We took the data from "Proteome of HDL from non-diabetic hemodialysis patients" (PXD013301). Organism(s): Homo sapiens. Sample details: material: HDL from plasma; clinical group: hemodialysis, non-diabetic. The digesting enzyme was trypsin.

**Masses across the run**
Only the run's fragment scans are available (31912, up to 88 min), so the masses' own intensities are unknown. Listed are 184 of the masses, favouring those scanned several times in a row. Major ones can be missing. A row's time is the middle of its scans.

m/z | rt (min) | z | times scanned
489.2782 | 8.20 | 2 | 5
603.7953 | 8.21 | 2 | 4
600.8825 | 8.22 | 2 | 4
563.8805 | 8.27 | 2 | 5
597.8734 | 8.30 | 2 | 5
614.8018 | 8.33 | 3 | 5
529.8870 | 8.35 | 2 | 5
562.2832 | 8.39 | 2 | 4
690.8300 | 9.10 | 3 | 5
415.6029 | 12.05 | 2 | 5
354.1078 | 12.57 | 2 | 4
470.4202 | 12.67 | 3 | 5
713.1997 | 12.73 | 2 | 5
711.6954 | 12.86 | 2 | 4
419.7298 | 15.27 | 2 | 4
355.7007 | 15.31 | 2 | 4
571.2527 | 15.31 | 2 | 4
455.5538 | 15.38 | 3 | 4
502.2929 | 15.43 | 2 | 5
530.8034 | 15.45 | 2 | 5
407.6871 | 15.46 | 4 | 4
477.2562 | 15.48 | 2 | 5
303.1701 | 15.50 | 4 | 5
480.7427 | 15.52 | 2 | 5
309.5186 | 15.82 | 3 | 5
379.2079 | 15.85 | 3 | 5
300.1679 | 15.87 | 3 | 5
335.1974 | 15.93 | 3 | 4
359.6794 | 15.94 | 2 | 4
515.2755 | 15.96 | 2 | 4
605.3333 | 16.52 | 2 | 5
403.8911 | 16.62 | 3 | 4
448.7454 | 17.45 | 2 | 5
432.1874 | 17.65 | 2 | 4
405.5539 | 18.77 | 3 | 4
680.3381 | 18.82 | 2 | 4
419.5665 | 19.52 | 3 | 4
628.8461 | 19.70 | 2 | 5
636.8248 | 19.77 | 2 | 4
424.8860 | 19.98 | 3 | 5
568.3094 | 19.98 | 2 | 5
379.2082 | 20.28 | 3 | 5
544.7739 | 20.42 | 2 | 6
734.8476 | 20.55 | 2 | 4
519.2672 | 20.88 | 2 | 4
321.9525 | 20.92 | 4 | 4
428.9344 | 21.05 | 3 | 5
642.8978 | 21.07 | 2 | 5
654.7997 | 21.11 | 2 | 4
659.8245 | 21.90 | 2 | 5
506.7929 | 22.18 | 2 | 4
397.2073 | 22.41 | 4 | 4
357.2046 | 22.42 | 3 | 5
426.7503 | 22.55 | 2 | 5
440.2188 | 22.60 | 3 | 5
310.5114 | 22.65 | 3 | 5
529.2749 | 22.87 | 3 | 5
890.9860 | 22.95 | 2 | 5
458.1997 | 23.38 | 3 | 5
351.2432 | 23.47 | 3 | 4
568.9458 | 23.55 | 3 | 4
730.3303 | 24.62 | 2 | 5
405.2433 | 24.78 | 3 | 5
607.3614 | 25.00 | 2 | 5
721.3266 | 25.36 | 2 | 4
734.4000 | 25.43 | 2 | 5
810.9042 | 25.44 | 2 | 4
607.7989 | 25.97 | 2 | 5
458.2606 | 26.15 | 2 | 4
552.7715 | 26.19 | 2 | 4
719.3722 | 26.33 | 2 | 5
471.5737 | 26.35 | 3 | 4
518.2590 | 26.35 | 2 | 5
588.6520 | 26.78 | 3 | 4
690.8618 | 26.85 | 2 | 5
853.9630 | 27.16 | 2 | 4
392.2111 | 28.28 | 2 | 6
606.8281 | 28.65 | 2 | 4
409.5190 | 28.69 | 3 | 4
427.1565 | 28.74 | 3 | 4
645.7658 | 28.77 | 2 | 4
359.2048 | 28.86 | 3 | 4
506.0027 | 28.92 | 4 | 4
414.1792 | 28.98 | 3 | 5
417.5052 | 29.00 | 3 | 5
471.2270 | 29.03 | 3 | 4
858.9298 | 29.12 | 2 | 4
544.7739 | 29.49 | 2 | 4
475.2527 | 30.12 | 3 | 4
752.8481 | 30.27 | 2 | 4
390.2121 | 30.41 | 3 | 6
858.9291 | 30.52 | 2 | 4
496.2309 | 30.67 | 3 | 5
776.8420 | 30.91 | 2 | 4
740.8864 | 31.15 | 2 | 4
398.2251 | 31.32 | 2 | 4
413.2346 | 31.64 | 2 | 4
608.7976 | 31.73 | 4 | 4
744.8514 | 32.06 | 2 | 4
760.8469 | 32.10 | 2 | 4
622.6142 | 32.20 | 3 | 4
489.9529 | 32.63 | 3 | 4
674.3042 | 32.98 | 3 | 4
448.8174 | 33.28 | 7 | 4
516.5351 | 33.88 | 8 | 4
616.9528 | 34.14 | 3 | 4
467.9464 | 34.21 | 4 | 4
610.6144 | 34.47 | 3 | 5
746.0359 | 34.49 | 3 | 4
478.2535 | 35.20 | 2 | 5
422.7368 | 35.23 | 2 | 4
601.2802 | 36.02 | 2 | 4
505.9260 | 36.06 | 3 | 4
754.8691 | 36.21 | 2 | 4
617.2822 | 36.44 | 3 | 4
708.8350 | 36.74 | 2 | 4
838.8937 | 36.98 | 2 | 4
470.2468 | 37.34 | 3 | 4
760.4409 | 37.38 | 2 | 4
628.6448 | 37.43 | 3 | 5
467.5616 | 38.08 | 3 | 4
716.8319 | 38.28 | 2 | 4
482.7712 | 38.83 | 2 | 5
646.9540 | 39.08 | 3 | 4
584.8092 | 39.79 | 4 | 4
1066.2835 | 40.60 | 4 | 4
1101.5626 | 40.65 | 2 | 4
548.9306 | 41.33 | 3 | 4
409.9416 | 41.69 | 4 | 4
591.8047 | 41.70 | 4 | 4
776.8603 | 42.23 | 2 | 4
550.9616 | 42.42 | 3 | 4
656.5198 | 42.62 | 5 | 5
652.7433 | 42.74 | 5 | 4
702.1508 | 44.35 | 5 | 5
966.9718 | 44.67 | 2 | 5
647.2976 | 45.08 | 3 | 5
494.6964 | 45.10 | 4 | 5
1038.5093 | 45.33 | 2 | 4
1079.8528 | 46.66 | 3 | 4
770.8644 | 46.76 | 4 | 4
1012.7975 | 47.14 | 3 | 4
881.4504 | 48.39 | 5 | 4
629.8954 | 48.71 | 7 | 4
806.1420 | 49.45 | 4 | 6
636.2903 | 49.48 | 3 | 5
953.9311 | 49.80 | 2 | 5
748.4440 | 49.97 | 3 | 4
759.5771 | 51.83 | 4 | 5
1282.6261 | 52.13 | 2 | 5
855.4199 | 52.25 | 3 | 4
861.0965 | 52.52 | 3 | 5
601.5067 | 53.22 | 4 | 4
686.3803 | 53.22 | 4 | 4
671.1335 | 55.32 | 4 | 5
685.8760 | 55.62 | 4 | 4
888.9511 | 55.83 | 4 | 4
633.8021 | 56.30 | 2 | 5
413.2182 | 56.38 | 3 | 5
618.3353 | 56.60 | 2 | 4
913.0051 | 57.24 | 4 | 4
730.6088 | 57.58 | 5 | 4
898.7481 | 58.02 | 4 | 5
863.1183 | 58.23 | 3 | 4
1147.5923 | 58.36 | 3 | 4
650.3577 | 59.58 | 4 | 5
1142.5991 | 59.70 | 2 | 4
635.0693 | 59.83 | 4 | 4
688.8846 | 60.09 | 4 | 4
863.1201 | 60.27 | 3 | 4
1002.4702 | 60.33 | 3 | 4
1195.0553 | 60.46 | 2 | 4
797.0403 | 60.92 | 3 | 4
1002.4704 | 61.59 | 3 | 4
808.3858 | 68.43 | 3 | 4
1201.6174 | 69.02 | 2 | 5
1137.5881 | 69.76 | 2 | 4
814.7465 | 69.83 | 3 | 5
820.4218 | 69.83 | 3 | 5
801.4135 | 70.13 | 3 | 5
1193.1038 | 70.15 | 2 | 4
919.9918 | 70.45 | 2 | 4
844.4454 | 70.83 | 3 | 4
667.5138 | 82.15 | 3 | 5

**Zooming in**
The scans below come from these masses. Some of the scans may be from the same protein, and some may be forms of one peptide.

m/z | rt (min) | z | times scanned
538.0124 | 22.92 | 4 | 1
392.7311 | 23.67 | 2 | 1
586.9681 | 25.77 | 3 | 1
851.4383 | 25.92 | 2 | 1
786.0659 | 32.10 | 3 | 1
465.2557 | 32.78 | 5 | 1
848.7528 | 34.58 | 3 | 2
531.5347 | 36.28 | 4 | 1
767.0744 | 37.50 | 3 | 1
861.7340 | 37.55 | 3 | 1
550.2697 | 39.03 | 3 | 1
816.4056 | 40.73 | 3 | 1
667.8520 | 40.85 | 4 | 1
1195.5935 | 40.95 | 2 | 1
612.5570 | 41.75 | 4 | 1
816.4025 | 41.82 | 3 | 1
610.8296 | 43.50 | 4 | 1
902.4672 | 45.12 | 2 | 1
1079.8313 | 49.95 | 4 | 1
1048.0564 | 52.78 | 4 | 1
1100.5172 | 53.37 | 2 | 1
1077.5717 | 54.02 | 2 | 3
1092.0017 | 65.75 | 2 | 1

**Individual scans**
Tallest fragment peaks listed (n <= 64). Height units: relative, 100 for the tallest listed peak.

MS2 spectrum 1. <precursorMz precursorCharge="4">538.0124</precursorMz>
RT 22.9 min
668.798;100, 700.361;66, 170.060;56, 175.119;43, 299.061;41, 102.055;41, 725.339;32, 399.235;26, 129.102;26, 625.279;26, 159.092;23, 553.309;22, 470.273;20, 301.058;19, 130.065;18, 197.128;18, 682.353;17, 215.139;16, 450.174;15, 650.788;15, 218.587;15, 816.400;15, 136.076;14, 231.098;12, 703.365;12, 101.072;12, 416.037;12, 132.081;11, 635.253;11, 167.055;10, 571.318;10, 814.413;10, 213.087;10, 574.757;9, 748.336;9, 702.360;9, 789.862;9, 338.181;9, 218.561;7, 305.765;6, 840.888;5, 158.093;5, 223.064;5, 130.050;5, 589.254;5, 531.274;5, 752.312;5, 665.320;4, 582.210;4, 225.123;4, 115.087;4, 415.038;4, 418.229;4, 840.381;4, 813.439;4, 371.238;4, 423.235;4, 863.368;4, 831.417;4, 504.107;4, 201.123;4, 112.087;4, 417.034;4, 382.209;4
Match: KGNVATEISTERDLGQC[Carbamidomethyl]DR
Estimated probability: 99%
From: Apolipoprotein B-100 (APOB, P04114)
Annotation: 101.072 = immonium Q; 102.055 = immonium E; 112.087 = immonium R-NH3; 158.093 = y1-NH3; 175.119 = y1; 201.123 = IS internal; 213.087 = TE-H2O internal; 231.098 = TE internal; 371.238 = a4; 382.209 = b4-NH3; 399.235 = b4; 450.174 = y3; 470.273 = b5; 553.309 = b6-H2O; 571.318 = b6; 574.757 = y9++; 625.279 = y10++; 635.253 = y5; 668.798 = y11++; 682.353 = b7-H2O; 700.361 = b7; 725.339 = y12++; 748.336 = y6; 789.862 = y13++; 813.439 = b8; 840.381 = y14++; 840.888 = y14++ iso1; 863.368 = y7

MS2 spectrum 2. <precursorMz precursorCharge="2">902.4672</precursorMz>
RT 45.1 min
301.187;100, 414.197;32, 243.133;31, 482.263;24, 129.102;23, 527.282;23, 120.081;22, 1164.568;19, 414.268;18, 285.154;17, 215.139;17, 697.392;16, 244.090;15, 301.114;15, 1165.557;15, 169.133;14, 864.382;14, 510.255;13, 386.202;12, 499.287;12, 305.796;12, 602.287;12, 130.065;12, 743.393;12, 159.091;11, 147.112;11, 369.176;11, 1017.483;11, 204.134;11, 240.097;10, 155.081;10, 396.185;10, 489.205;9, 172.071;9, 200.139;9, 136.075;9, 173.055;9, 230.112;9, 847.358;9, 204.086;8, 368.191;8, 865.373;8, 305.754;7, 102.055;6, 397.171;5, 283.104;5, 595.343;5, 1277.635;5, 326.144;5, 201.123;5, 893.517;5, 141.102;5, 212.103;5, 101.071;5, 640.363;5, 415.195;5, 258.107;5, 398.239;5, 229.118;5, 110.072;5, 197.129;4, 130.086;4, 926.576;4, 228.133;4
Match: unassigned

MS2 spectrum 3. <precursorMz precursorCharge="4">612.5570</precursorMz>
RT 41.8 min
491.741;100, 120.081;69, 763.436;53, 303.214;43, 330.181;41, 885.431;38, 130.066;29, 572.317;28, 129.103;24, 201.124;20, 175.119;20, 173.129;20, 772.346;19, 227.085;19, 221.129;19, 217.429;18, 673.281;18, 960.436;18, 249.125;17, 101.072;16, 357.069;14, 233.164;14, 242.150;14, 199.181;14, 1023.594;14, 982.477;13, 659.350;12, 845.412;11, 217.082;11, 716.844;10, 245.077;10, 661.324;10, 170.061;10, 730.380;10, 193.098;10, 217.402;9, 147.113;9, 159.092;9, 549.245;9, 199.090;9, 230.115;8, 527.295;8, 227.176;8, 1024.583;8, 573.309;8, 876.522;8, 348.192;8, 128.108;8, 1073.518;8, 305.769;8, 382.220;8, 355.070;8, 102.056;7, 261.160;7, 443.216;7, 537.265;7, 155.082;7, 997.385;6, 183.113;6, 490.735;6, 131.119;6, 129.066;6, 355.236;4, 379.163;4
Match: [Carbamidomethyl]-DKDQEVLLQTFLDDASPGDKR
Estimated probability: 20%
Also possible: DK[Carbamidomethyl]DQEVLLQTFLDDASPGDKR 20%; DKDQE[Carbamidomethyl]VLLQTFLDDASPGDKR 15%; D[Carbamidomethyl]KDQEVLLQTFLDDASPGDKR 10%; another sequence or form 35%
From: Apolipoprotein B-100 (APOB, P04114), if the peptide is right
Annotation (first sequence): 101.072 = immonium Q; 102.056 = immonium E; 120.081 = immonium F; 159.092 = y4+++; 175.119 = y1; 303.214 = y2; 330.181 = y6++; 355.236 = LLQ internal; 443.216 = b7++; 537.265 = y10++; 572.317 = y5; 659.350 = y6; 661.324 = y12++; 673.281 = b5; 716.844 = y13-NH3++; 730.380 = y7; 772.346 = b6; 845.412 = y8; 885.431 = b7; 960.436 = y9; 1073.518 = y10

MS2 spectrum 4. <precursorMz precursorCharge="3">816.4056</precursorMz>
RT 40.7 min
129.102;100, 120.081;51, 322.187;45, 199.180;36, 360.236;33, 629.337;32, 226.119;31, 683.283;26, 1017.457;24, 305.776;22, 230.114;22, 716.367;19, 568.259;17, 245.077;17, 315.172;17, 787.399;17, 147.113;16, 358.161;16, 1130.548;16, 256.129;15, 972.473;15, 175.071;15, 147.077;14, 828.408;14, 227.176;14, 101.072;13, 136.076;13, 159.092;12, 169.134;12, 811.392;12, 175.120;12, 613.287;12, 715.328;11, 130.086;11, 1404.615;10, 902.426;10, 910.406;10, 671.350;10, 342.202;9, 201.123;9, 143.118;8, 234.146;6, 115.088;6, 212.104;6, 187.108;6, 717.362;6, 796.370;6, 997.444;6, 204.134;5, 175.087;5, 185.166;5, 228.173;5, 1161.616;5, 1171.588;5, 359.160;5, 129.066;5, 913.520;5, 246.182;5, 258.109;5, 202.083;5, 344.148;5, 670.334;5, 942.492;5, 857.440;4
Match: DKDQEVLLQTFLDDASPGDK[Carbamidomethyl]R
Estimated probability: 75%
Also possible: another sequence or form 25%
From: Apolipoprotein B-100 (APOB, P04114), if the peptide is right
Annotation: 101.072 = immonium Q; 120.081 = immonium F; 175.120 = y1; 226.119 = b2-H2O; 256.129 = ASP internal; 315.172 = y5++; 342.202 = EVL internal; 344.148 = LDD internal; 358.161 = b6++; 359.160 = b3; 360.236 = y2; 629.337 = y5; 715.328 = b6; 716.367 = y6; 787.399 = y7; 811.392 = b7-NH3; 828.408 = b7; 902.426 = y8; 972.473 = y17-NH3++; 1017.457 = y9; 1130.548 = y10

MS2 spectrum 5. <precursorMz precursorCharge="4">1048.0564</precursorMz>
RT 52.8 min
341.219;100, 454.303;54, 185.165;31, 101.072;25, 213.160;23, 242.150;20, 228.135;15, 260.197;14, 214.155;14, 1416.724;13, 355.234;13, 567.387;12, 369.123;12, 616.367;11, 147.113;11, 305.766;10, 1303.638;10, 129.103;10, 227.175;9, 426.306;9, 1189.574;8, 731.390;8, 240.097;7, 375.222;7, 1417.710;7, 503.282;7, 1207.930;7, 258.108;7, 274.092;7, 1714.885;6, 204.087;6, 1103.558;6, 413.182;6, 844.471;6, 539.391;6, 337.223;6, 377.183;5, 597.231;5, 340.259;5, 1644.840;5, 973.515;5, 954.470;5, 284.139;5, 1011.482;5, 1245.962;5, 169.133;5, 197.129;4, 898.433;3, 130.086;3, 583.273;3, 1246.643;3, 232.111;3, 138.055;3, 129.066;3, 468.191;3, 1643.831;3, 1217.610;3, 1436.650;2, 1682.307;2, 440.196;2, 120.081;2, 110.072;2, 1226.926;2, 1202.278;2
Match: IVQILPWEQNEQVKNFVASHIANILNSEELDIQDLK at M+1
Estimated probability: 85%
Also possible: another sequence or form 15%
From: Apolipoprotein B-100 (APOB, P04114)
Annotation: 101.072 = immonium Q; 110.072 = immonium H; 120.081 = immonium F; 129.103 = y1-H2O; 130.086 = y1-NH3; 147.113 = y1; 185.165 = a2; 213.160 = b2; 214.155 = QI-CO internal; 227.175 = IL internal; 228.135 = VQ internal; 240.097 = EQ-H2O internal; 242.150 = QI internal; 258.108 = EQ internal; 260.197 = y2; 284.139 = PW internal; 341.219 = b3; 355.234 = QIL internal; 375.222 = y3; 413.182 = PWE internal; 426.306 = a4; 454.303 = b4; 503.282 = y4; 539.391 = a5; 567.387 = b5; 616.367 = y5; 731.390 = y6; 844.471 = y7; 973.515 = y8; 1207.930 = y31+++; 1303.638 = y11; 1416.724 = y12; 1643.831 = y14; 1644.840 = y14 iso1; 1714.885 = y15

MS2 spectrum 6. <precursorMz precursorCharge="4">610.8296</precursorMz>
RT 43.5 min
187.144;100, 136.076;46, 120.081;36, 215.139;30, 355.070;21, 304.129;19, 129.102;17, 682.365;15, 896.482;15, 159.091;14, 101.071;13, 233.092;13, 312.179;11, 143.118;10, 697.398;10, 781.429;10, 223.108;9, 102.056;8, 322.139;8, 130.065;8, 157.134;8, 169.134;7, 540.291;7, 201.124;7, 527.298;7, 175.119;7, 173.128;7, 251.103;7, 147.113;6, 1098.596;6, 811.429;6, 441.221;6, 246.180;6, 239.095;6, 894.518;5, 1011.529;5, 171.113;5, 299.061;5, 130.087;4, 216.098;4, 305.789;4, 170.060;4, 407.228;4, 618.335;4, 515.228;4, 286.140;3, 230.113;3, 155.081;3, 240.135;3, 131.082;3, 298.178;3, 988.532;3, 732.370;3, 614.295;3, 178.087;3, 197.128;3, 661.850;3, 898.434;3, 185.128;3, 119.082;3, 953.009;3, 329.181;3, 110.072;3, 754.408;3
Match: TLYSAIGIDLASHGFIVAAVEHR
Estimated probability: 99%
From: Platelet-activating factor acetylhydrolase (PLA2G7, Q13093)
Annotation: 102.056 = immonium E; 110.072 = immonium H; 120.081 = immonium F; 136.076 = immonium Y; 143.118 = IG-CO internal; 157.134 = AI-CO internal; 171.113 = IG internal; 175.119 = y1; 185.128 = AI internal; 187.144 = a2; 197.128 = b2-H2O; 215.139 = b2; 223.108 = YS-CO internal; 233.092 = YS-H2O internal; 251.103 = YS internal; 286.140 = GID internal; 304.129 = YSA-H2O internal; 312.179 = y2; 322.139 = YSA internal; 329.181 = SAIG internal; 441.221 = y3; 540.291 = y4; 618.335 = y11++; 661.850 = y12++; 682.365 = y6; 781.429 = y7; 811.429 = y15++; 894.518 = y8; 896.482 = y17++; 988.532 = y19++; 1098.596 = y10

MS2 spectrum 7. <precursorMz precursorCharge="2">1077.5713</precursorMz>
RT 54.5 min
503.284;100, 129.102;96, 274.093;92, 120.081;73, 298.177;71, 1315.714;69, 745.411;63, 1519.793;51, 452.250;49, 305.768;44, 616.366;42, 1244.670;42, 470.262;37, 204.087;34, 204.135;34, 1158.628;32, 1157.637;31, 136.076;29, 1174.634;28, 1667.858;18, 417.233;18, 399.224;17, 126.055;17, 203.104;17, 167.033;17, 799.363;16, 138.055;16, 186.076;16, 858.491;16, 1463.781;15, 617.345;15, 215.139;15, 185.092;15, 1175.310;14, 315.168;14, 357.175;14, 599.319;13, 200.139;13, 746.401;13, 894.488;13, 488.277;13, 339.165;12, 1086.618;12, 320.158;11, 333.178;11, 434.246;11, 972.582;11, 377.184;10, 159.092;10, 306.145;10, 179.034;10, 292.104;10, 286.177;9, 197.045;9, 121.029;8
Match: TTLTAFGFASADLIEIGLEGK
Estimated probability: 99%
From: Apolipoprotein B-100 (APOB, P04114)
Annotation: 120.081 = immonium F; 129.102 = y1-H2O; 185.092 = b2-H2O; 203.104 = b2; 204.135 = y2; 215.139 = TL internal; 286.177 = LTA internal; 298.177 = b3-H2O; 306.145 = FAS internal; 315.168 = y3-H2O; 333.178 = y3; 357.175 = GLEG internal; 377.184 = TAFG internal; 399.224 = b4-H2O; 417.233 = b4; 470.262 = b5-H2O; 488.277 = b5; 503.284 = y5; 616.366 = y6; 745.411 = y7; 858.491 = y8; 1086.618 = y10; 1157.637 = y11; 1244.670 = y12; 1315.714 = y13; 1519.793 = y15

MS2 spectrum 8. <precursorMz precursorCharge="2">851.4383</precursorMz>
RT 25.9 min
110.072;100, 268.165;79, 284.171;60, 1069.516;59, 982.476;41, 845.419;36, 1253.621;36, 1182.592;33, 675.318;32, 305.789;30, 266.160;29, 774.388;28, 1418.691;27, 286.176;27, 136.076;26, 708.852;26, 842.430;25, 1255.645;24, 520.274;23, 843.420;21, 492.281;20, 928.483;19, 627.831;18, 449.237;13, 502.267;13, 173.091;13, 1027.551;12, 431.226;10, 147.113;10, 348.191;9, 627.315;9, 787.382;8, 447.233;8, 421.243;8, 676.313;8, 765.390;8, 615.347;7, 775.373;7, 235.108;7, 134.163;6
Match: ATLYALSHAVNNYHK
Estimated probability: 99%
From: Apolipoprotein B-100 (APOB, P04114)
Annotation: 110.072 = immonium H; 136.076 = immonium Y; 147.113 = y1; 173.091 = b2; 235.108 = YA internal; 266.160 = y2-H2O; 268.165 = b3-H2O; 284.171 = y2; 286.176 = b3; 348.191 = LYA internal; 421.243 = a4; 431.226 = b4-H2O; 447.233 = y3; 449.237 = b4; 492.281 = a5; 502.267 = b5-H2O; 520.274 = b5; 615.347 = b6-H2O; 627.315 = y11++; 675.318 = y5; 708.852 = y12++; 765.390 = y13++; 774.388 = y6; 842.430 = precursor-H2O++; 845.419 = y7; 928.483 = b9; 982.476 = y8; 1027.551 = b10; 1069.516 = y9; 1182.592 = y10; 1253.621 = y11; 1255.645 = b12; 1418.691 = b13

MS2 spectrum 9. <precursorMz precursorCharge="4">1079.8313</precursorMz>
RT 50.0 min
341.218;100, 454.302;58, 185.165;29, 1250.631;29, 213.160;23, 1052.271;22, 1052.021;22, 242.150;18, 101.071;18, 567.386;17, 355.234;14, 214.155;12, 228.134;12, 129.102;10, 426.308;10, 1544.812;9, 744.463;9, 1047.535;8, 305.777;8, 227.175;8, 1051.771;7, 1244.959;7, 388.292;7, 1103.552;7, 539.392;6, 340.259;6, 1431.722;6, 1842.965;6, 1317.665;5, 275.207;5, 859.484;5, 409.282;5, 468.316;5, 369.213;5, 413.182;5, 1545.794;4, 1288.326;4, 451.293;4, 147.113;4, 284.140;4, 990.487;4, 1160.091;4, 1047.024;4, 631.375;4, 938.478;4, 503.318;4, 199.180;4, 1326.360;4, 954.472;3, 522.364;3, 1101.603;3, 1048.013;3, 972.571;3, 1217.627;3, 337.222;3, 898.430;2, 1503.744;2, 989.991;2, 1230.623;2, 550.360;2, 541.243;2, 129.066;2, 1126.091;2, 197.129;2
Match: IVQILPWEQNEQVKNFVASHIANILNSEELDIQDLKK
Estimated probability: 99%
From: Apolipoprotein B-100 (APOB, P04114)
Annotation: 101.071 = immonium Q; 129.102 = y1-H2O; 147.113 = y1; 185.165 = a2; 199.180 = IL-CO internal; 213.160 = b2; 214.155 = QI-CO internal; 227.175 = IL internal; 228.134 = VQ internal; 242.150 = QI internal; 275.207 = y2; 284.140 = PW internal; 341.218 = b3; 355.234 = QIL internal; 388.292 = y3; 413.182 = PWE internal; 426.308 = a4; 454.302 = b4; 503.318 = y4; 539.392 = a5; 541.243 = PWEQ internal; 550.360 = b5-NH3; 567.386 = b5; 631.375 = y5; 744.463 = y6; 859.484 = y7; 972.571 = y8; 1101.603 = y9; 1126.091 = y20++; 1250.631 = y32+++; 1288.326 = y33+++; 1431.722 = y12; 1544.812 = y13; 1842.965 = y16

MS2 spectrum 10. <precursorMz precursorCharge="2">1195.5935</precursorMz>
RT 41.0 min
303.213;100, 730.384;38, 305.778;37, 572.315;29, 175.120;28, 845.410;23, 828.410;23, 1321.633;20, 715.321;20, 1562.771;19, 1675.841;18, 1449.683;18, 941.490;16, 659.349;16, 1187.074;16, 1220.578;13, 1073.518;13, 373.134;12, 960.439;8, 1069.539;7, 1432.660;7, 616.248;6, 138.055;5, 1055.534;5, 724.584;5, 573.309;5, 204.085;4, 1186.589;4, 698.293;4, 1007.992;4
Match: DKDQEVLLQTFLDDASPGDKR
Estimated probability: 99%
From: Apolipoprotein B-100 (APOB, P04114)
Annotation: 175.120 = y1; 303.213 = y2; 373.134 = DQE internal; 572.315 = y5; 616.248 = b5; 659.349 = y6; 698.293 = b6-NH3; 715.321 = b6; 730.384 = y7; 828.410 = b7; 845.410 = y8; 941.490 = b8; 960.439 = y9; 1007.992 = y18-NH3++; 1069.539 = b9; 1073.518 = y10; 1186.589 = precursor-H2O++; 1187.074 = precursor-NH3++; 1220.578 = y11; 1321.633 = y12; 1432.660 = y13-NH3; 1449.683 = y13; 1562.771 = y14; 1675.841 = y15

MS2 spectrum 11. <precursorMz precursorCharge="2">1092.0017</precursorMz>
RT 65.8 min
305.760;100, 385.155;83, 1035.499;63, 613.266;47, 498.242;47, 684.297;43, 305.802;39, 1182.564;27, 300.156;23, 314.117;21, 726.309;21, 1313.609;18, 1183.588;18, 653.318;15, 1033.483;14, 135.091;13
Match: C[Pyro-carbamidomethyl]GIALDAWMFPLGDEVYSR
Estimated probability: 70%
Also possible: another sequence or form 30%
From: Platelet-activating factor acetylhydrolase (PLA2G7, Q13093), if the peptide is right
Annotation: 314.117 = b3; 385.155 = b4; 498.242 = b5; 613.266 = b6; 653.318 = y5; 684.297 = b7; 1035.499 = y9; 1182.564 = y10; 1313.609 = y11

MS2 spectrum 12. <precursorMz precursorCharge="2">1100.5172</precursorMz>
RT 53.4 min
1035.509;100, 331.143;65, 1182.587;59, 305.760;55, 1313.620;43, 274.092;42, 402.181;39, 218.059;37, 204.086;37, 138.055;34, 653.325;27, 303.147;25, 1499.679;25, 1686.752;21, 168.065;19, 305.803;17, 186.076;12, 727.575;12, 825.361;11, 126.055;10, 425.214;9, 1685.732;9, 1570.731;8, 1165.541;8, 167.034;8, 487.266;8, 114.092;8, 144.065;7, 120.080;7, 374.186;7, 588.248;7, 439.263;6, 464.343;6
Match: C[Carbamidomethyl]GIALDAWMFPLGDEVYSR
Estimated probability: 99%
From: Platelet-activating factor acetylhydrolase (PLA2G7, Q13093)
Annotation: 120.080 = immonium F; 218.059 = b2; 303.147 = a3; 331.143 = b3; 374.186 = a4; 402.181 = b4; 425.214 = y3; 653.325 = y5; 1035.509 = y9; 1165.541 = y10-NH3; 1182.587 = y10; 1313.620 = y11; 1499.679 = y12; 1570.731 = y13

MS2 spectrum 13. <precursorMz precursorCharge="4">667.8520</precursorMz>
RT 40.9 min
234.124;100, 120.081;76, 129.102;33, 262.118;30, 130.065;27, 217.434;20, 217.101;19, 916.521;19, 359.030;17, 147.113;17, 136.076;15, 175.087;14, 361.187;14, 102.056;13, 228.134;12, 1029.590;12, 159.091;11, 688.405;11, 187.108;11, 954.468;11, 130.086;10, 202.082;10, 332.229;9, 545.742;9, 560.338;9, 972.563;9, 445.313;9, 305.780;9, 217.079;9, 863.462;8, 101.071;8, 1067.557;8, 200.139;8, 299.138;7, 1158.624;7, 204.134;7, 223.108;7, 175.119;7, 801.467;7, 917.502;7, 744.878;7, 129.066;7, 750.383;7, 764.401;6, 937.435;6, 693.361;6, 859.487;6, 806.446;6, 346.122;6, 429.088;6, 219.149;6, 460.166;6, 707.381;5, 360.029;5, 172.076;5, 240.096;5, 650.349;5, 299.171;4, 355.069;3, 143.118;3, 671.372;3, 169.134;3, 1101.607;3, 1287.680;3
Match: NFVASHIANILNSEELDIQDLK[Carbamidomethyl]K
Estimated probability: 75%
Also possible: another sequence or form 25%
From: Apolipoprotein B-100 (APOB, P04114), if the peptide is right
Annotation: 101.071 = immonium Q; 102.056 = immonium E; 120.081 = immonium F; 129.102 = y1-H2O; 130.086 = y1-NH3; 147.113 = y1; 200.139 = NI-CO internal; 202.082 = NS internal; 217.079 = SE internal; 228.134 = NI internal; 234.124 = a2; 262.118 = b2; 299.171 = IAN internal; 332.229 = y2; 346.122 = SEE internal; 361.187 = b3; 445.313 = y3; 460.166 = NSEE internal; 560.338 = y4; 671.372 = y5-NH3; 688.405 = y5; 744.878 = y12++; 801.467 = y6; 916.521 = y7; 937.435 = b9-NH3; 954.468 = b9; 1029.590 = y8; 1067.557 = b10; 1158.624 = y9; 1287.680 = y10

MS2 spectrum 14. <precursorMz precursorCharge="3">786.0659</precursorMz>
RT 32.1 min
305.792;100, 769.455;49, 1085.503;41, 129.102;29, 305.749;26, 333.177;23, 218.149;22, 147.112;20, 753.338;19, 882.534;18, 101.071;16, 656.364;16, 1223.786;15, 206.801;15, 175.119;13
Match: TRPLSTLISSSQSC[Carbamidomethyl]QYTLDAK
Estimated probability: 90%
From: Apolipoprotein B-100 (APOB, P04114)
Annotation: 101.071 = immonium Q; 129.102 = y1-H2O; 147.112 = y1; 218.149 = y2; 333.177 = y3; 656.364 = b6; 769.455 = b7; 882.534 = b8; 1085.503 = y9

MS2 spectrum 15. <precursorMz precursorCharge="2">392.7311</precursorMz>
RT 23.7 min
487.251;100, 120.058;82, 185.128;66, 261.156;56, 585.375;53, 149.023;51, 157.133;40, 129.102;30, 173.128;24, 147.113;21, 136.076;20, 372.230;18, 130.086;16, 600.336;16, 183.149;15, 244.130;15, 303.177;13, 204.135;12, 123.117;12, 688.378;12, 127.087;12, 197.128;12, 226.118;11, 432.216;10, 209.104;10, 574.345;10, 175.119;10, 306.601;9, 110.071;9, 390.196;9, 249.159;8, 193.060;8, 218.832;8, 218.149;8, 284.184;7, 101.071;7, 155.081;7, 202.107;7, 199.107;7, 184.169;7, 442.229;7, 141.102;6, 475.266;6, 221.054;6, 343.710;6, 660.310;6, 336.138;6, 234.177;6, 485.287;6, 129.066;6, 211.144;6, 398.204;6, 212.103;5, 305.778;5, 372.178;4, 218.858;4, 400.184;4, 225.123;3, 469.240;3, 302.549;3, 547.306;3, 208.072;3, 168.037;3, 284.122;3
Match: LAIPE[Carbamidomethyl]GK
Estimated probability: 70%
Also possible: another sequence or form 30%
From: Apolipoprotein B-100 (APOB, P04114), if the peptide is right
Annotation: 129.102 = y1-H2O; 130.086 = y1-NH3; 147.113 = y1; 157.133 = a2; 185.128 = b2; 204.135 = y2; 244.130 = y4++; 390.196 = y3; 469.240 = y4-H2O; 487.251 = y4; 600.336 = y5

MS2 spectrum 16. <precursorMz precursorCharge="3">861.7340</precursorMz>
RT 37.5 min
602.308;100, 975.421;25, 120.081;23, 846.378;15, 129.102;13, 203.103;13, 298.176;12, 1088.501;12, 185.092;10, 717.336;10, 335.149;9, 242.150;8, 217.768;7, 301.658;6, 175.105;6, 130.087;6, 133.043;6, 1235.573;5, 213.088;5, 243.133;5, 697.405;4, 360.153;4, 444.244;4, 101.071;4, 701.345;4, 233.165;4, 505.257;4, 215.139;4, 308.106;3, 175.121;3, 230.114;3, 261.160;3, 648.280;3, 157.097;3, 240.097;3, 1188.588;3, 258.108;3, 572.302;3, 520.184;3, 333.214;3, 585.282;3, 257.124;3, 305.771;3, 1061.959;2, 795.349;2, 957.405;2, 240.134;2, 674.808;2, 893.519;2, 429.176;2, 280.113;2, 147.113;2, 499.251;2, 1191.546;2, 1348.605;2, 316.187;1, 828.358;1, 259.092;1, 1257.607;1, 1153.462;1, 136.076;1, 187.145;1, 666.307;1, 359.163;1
Match: TTLQQEKPDFC[Carbamidomethyl]FLEEDPGIC[Carbamidomethyl]R
Estimated probability: 99%
From: Tissue factor pathway inhibitor (TFPI, P10646)
Annotation: 101.071 = immonium Q; 120.081 = immonium F; 133.043 = immonium C(cam); 175.105 = a2; 175.121 = y1; 185.092 = b2-H2O; 187.145 = TL-CO internal; 203.103 = b2; 213.088 = PD internal; 215.139 = TL internal; 230.114 = QE-CO internal; 233.165 = FL-CO internal; 240.097 = QE-H2O internal; 242.150 = LQ internal; 243.133 = LE internal; 257.124 = QQ internal; 258.108 = QE internal; 259.092 = EE internal; 261.160 = FL internal; 280.113 = FC[Carbamidomethyl]-CO internal; 298.176 = b3-H2O; 301.658 = y5++; 308.106 = FC[Carbamidomethyl] internal; 316.187 = b3; 335.149 = y2; 360.153 = PDF internal; 444.244 = b4; 499.251 = LQQE internal; 505.257 = y4; 520.184 = PDFC[Carbamidomethyl] internal; 572.302 = b5; 585.282 = y5-NH3; 602.308 = y5; 666.307 = b11-NH3++; 674.808 = b11++; 701.345 = b6; 717.336 = y6; 846.378 = y7; 957.405 = y8-H2O; 975.421 = y8; 1061.959 = y17-NH3++; 1088.501 = y9; 1188.588 = b10; 1235.573 = y10

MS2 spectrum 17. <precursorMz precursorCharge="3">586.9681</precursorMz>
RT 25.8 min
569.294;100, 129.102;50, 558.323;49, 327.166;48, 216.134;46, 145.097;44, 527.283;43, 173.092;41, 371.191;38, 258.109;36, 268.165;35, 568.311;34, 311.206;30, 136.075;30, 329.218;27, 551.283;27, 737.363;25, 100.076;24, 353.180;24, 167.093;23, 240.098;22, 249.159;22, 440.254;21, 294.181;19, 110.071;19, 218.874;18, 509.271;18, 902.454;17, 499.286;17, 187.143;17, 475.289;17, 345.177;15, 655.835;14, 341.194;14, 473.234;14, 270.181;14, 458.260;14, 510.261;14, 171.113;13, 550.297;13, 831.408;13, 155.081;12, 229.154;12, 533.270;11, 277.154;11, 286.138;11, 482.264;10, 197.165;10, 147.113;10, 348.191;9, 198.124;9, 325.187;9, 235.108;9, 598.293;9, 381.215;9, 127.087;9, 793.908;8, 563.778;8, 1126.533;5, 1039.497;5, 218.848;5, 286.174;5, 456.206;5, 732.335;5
Against scan 8, this peptide measures about 57.02 Da heavier. The peaks in common include scan 8's b2, b3 and y1. Shifted by that mass: that scan's y2 to 341.194, y5 to 732.335, y6 to 831.408, y7 to 902.454, y8 to 1039.497.
Match: ATLYALSHAVNNYH[Carbamidomethyl]K
Estimated probability: 90%
From: Apolipoprotein B-100 (APOB, P04114)
Annotation: 110.071 = immonium H; 129.102 = y1-H2O; 136.075 = immonium Y; 145.097 = a2; 147.113 = y1; 155.081 = b2-H2O; 173.092 = b2; 268.165 = b3-H2O; 286.174 = b3; 341.194 = y2; 348.191 = LYA internal; 563.778 = y9++; 655.835 = y11++; 732.335 = y5; 737.363 = y12++; 793.908 = y13++; 831.408 = y6; 902.454 = y7; 1039.497 = y8; 1126.533 = y9

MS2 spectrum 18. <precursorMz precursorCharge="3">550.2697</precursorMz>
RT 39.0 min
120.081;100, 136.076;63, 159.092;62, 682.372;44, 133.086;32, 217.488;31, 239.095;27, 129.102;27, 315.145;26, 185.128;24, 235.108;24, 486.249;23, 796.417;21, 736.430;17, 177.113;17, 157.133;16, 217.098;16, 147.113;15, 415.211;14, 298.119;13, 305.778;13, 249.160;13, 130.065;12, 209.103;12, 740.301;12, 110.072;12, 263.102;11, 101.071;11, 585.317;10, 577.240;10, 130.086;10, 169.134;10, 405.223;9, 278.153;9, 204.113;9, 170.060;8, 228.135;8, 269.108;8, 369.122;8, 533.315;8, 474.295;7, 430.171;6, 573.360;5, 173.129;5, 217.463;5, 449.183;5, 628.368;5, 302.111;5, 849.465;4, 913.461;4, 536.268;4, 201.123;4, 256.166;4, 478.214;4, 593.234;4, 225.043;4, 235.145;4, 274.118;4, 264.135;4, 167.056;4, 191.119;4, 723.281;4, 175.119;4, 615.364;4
Match: FDWQYINPVAHMK
Estimated probability: 99%
From: Platelet-activating factor acetylhydrolase (PLA2G7, Q13093)
Annotation: 101.071 = immonium Q; 110.072 = immonium H; 120.081 = immonium F; 129.102 = y1-H2O; 130.086 = y1-NH3; 136.076 = immonium Y; 147.113 = y1; 159.092 = immonium W; 209.103 = AH internal; 228.135 = IN internal; 235.108 = a2; 263.102 = b2; 269.108 = HM internal; 274.118 = DW-CO internal; 278.153 = y2; 302.111 = DW internal; 315.145 = WQ internal; 405.223 = PVAH internal; 415.211 = y3; 430.171 = DWQ internal; 449.183 = b3; 486.249 = y4; 536.268 = PVAHM internal; 577.240 = b4; 585.317 = y5; 593.234 = DWQY internal; 682.372 = y6; 723.281 = b5-NH3; 740.301 = b5; 796.417 = y7

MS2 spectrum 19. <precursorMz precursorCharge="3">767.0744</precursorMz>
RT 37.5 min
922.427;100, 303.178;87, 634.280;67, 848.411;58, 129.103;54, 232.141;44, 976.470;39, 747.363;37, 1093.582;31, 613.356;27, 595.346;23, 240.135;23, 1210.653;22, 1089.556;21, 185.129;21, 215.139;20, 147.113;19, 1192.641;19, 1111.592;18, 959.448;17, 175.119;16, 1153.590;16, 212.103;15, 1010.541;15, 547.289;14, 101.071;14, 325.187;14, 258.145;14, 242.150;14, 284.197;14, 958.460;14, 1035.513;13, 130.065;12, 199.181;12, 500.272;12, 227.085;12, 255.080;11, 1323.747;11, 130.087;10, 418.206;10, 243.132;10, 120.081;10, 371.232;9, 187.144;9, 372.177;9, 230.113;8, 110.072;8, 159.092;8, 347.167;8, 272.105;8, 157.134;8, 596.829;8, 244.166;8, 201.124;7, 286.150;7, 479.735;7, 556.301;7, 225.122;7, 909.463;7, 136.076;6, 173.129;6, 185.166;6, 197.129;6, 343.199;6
Match: IAVIGHSFGGATVIQTLSEDQR
Estimated probability: 99%
From: Platelet-activating factor acetylhydrolase (PLA2G7, Q13093)
Annotation: 101.071 = immonium Q; 110.072 = immonium H; 120.081 = immonium F; 157.134 = a2; 173.129 = TV-CO internal; 175.119 = y1; 185.129 = b2; 187.144 = TL-CO internal; 197.129 = TL-H2O internal; 201.124 = TV internal; 212.103 = QT-H2O internal; 215.139 = TL internal; 230.113 = QT internal; 242.150 = IQ internal; 284.197 = b3; 286.150 = y2-NH3; 303.178 = y2; 325.187 = IQT-H2O internal; 343.199 = IQT internal; 418.206 = y3; 479.735 = y8-H2O++; 547.289 = b12-H2O++; 556.301 = b12++; 596.829 = b13-H2O++; 634.280 = y5; 747.363 = y6; 848.411 = y7; 958.460 = y8-H2O; 959.448 = y8-NH3; 976.470 = y8; 1010.541 = b11; 1089.556 = y9; 1111.592 = b12; 1192.641 = b13-H2O; 1210.653 = b13; 1323.747 = b14

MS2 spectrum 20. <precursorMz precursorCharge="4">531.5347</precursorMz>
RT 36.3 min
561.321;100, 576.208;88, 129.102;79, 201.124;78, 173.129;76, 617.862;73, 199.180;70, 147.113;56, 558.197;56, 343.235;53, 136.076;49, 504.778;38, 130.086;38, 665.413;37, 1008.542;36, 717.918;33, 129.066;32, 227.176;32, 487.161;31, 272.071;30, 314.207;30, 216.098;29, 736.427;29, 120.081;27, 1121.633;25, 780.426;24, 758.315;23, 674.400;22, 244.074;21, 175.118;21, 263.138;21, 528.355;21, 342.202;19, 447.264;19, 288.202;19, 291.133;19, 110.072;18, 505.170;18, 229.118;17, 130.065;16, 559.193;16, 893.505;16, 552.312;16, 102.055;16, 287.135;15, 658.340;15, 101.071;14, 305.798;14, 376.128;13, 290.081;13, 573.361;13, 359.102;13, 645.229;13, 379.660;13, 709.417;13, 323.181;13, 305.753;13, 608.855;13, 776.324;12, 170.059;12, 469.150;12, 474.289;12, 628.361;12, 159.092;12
Match: EC[Carbamidomethyl]SQALSLILDIDHGKPVK
Estimated probability: 99%
From: Platelet-activating factor acetylhydrolase (PLA2G7, Q13093)
Annotation: 101.071 = immonium Q; 102.055 = a1; 110.072 = immonium H; 129.102 = y1-H2O; 130.086 = y1-NH3; 147.113 = y1; 173.129 = LS-CO internal; 199.180 = LI-CO internal; 201.124 = LS internal; 216.098 = SQ internal; 227.176 = LI internal; 229.118 = LD internal; 272.071 = b2-H2O; 287.135 = SQA internal; 290.081 = b2; 314.207 = LSL internal; 323.181 = HGK internal; 342.202 = ILD internal; 343.235 = y3; 359.102 = b3-H2O; 376.128 = C[Carbamidomethyl]SQ internal; 447.264 = y8++; 487.161 = b4-H2O; 504.778 = y9++; 505.170 = b4; 528.355 = y5; 552.312 = y10-H2O++; 558.197 = b5-H2O; 561.321 = y10++; 576.208 = b5; 608.855 = y11-H2O++; 617.862 = y11++; 665.413 = y6; 674.400 = y12++; 717.918 = y13++; 758.315 = b7-H2O; 776.324 = b7; 780.426 = y7; 1008.542 = y9; 1121.633 = y10

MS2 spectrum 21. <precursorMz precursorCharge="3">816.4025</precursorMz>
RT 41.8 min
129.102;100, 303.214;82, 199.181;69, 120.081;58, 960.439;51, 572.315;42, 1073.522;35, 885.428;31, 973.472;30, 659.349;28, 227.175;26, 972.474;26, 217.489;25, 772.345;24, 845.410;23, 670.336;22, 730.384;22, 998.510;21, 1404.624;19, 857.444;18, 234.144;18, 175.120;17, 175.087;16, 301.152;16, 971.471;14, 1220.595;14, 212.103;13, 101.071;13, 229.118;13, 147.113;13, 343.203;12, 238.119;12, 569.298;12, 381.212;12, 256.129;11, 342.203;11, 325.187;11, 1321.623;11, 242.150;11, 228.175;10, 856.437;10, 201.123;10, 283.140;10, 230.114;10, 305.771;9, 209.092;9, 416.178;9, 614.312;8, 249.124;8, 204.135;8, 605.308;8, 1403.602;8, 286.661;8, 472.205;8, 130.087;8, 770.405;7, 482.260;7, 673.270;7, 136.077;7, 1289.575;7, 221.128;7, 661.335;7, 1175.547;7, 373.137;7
Match: [Carbamidomethyl]-DKDQEVLLQTFLDDASPGDKR
Estimated probability: 25%
Also possible: DK[Carbamidomethyl]DQEVLLQTFLDDASPGDKR 10%; D[Carbamidomethyl]KDQEVLLQTFLDDASPGDKR 5%; another sequence or form 60%
From: Apolipoprotein B-100 (APOB, P04114), if the peptide is right
Annotation (first sequence): 101.071 = immonium Q; 120.081 = immonium F; 175.120 = y1; 199.181 = LL-CO internal; 201.123 = EV-CO internal; 212.103 = QT-H2O internal; 221.128 = TF-CO internal; 227.175 = LL internal; 229.118 = EV internal; 230.114 = QT internal; 238.119 = ASP-H2O internal; 242.150 = LQ internal; 249.124 = TF internal; 256.129 = ASP internal; 283.140 = b2-H2O; 286.661 = y5++; 301.152 = b2; 303.214 = y2; 342.203 = EVL internal; 373.137 = DQE internal; 416.178 = b3; 472.205 = y9-NH3++; 572.315 = y5; 605.308 = b10-H2O++; 614.312 = b10++; 659.349 = y6; 661.335 = y12++; 673.270 = b5; 730.384 = y7; 772.345 = b6; 845.410 = y8; 885.428 = b7; 960.439 = y9; 998.510 = b8; 1073.522 = y10; 1220.595 = y11; 1321.623 = y12

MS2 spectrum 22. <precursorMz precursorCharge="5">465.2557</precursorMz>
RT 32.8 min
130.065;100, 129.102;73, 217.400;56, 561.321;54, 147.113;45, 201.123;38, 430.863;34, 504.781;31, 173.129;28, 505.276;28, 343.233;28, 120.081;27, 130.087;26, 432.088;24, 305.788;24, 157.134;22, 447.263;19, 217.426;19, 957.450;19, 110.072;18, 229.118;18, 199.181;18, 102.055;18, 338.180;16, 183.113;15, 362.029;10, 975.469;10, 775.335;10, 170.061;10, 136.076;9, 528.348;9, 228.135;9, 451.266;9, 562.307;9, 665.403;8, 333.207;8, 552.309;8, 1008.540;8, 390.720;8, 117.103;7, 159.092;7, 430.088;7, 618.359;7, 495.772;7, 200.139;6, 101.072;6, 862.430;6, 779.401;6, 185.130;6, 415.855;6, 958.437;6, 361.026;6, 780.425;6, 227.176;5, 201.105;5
Compared with scan 20, this peptide measures about 199.13 Da heavier. Recurring here: that scan's y3, y5, y6, y7, y8++, y9, y9++ and y10++. Shifted by that mass: scan 20's b5 to 775.335 (b7 here), b7 to 975.469 (b9 here).
Match: AKEC[Carbamidomethyl]SQALSLILDIDHGKPVK
Estimated probability: 99%
From: Platelet-activating factor acetylhydrolase (PLA2G7, Q13093)
Annotation: 101.072 = immonium Q; 102.055 = immonium E; 110.072 = immonium H; 129.102 = y1-H2O; 130.087 = y1-NH3; 147.113 = y1; 183.113 = b2-NH3; 200.139 = b2; 333.207 = y6++; 343.233 = y3; 390.720 = y7++; 447.263 = y8++; 495.772 = y9-H2O++; 504.781 = y9++; 528.348 = y5; 552.309 = y10-H2O++; 561.321 = y10++; 665.403 = y6; 775.335 = b7; 780.425 = y7; 957.450 = b9-H2O; 958.437 = b9-NH3; 975.469 = b9; 1008.540 = y9

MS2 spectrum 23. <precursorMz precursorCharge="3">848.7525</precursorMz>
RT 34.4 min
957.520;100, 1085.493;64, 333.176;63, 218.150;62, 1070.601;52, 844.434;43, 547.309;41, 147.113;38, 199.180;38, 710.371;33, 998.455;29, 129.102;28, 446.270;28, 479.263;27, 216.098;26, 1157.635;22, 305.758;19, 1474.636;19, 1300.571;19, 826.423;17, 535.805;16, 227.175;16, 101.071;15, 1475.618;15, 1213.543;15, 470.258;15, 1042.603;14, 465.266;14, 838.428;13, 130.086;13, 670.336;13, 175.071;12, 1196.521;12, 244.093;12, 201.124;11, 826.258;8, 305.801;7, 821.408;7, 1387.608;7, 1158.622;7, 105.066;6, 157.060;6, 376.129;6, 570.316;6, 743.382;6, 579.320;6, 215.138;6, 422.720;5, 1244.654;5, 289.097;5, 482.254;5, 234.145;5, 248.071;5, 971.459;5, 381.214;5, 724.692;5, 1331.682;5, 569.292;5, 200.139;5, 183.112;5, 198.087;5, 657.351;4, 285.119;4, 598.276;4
Against scan 14, this peptide measures about 188.06 Da heavier. Shared peaks include that scan's y1, y2, y3 and y9. Moved by the same mass: scan 14's b6 to 844.434 (b8 here), b7 to 957.520 (b9 here), b8 to 1070.601 (b10 here).
Match: GMTRPLSTLISSSQSC[Carbamidomethyl]QYTLDAK
Estimated probability: 99%
From: Apolipoprotein B-100 (APOB, P04114)
Annotation: 101.071 = immonium Q; 129.102 = y1-H2O; 130.086 = y1-NH3; 147.113 = y1; 157.060 = SS-H2O internal; 175.071 = SS internal; 198.087 = SQ-H2O internal; 199.180 = LI-CO internal; 200.139 = y2-H2O; 201.124 = y2-NH3; 215.138 = TL internal; 216.098 = SQ internal; 218.150 = y2; 227.175 = LI internal; 248.071 = SC[Carbamidomethyl] internal; 289.097 = C[Carbamidomethyl]Q internal; 333.176 = y3; 376.129 = QSC[Carbamidomethyl] internal; 422.720 = b8++; 470.258 = b9-H2O++; 479.263 = b9++; 535.805 = b10++; 547.309 = y5; 570.316 = b11-H2O++; 579.320 = b11++; 598.276 = y10-H2O++; 657.351 = b13-H2O++; 710.371 = y6; 743.382 = b7; 821.408 = y7-NH3; 826.423 = b8-H2O; 838.428 = y7; 844.434 = b8; 957.520 = b9; 998.455 = y8; 1042.603 = a10; 1070.601 = b10; 1085.493 = y9; 1157.635 = b11; 1196.521 = y10-NH3; 1213.543 = y10; 1244.654 = b12; 1300.571 = y11; 1331.682 = b13; 1387.608 = y12; 1474.636 = y13

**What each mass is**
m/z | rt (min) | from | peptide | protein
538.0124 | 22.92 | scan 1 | KGNVATEISTERDLGQC[Carbamidomethyl]DR | APOB
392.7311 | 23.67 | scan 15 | LAIPE[Carbamidomethyl]GK (uncertain) | APOB, if the peptide is right
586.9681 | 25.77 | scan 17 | ATLYALSHAVNNYH[Carbamidomethyl]K | APOB
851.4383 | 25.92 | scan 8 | ATLYALSHAVNNYHK | APOB
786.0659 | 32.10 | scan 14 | TRPLSTLISSSQSC[Carbamidomethyl]QYTLDAK | APOB
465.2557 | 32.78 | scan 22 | AKEC[Carbamidomethyl]SQALSLILDIDHGKPVK | PLA2G7
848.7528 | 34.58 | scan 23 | GMTRPLSTLISSSQSC[Carbamidomethyl]QYTLDAK | APOB
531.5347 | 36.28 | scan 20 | EC[Carbamidomethyl]SQALSLILDIDHGKPVK | PLA2G7
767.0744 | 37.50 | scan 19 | IAVIGHSFGGATVIQTLSEDQR | PLA2G7
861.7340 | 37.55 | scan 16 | TTLQQEKPDFC[Carbamidomethyl]FLEEDPGIC[Carbamidomethyl]R | TFPI
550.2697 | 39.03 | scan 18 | FDWQYINPVAHMK | PLA2G7
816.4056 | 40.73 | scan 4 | DKDQEVLLQTFLDDASPGDK[Carbamidomethyl]R (uncertain) | APOB, if the peptide is right
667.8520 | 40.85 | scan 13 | NFVASHIANILNSEELDIQDLK[Carbamidomethyl]K (uncertain) | APOB, if the peptide is right
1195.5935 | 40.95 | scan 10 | DKDQEVLLQTFLDDASPGDKR | APOB
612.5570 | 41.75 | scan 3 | [Carbamidomethyl]-DKDQEVLLQTFLDDASPGDKR (only a guess) | APOB, if the peptide is right
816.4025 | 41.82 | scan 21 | [Carbamidomethyl]-DKDQEVLLQTFLDDASPGDKR (only a guess) | APOB, if the peptide is right
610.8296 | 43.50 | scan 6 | TLYSAIGIDLASHGFIVAAVEHR | PLA2G7
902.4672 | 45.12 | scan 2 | unassigned | -
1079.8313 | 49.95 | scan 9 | IVQILPWEQNEQVKNFVASHIANILNSEELDIQDLKK | APOB
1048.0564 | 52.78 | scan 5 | IVQILPWEQNEQVKNFVASHIANILNSEELDIQDLK at M+1 | APOB
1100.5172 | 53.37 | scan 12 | C[Carbamidomethyl]GIALDAWMFPLGDEVYSR | PLA2G7
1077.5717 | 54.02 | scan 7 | TTLTAFGFASADLIEIGLEGK | APOB
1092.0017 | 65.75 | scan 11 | C[Pyro-carbamidomethyl]GIALDAWMFPLGDEVYSR (uncertain) | PLA2G7, if the peptide is right

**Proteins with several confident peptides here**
- Scans 1, 5, 7, 8, 9, 10, 14, 17 and 23: 8 peptides of Apolipoprotein B-100 (APOB, P04114). These scans cover residues 196-214, 230-252, 440-454, 538-558, 577-613 and 675-695 of its 4563 residues. Scans 3, 4, 13, 15 and 21 may belong here too.
- Scans 6, 12, 18, 19, 20 and 22: 6 peptides of Platelet-activating factor acetylhydrolase (PLA2G7, Q13093). These scans cover residues 22-34, 158-180, 226-246, 267-288 and 291-309 of its 441 residues. Scan 11 may belong here too.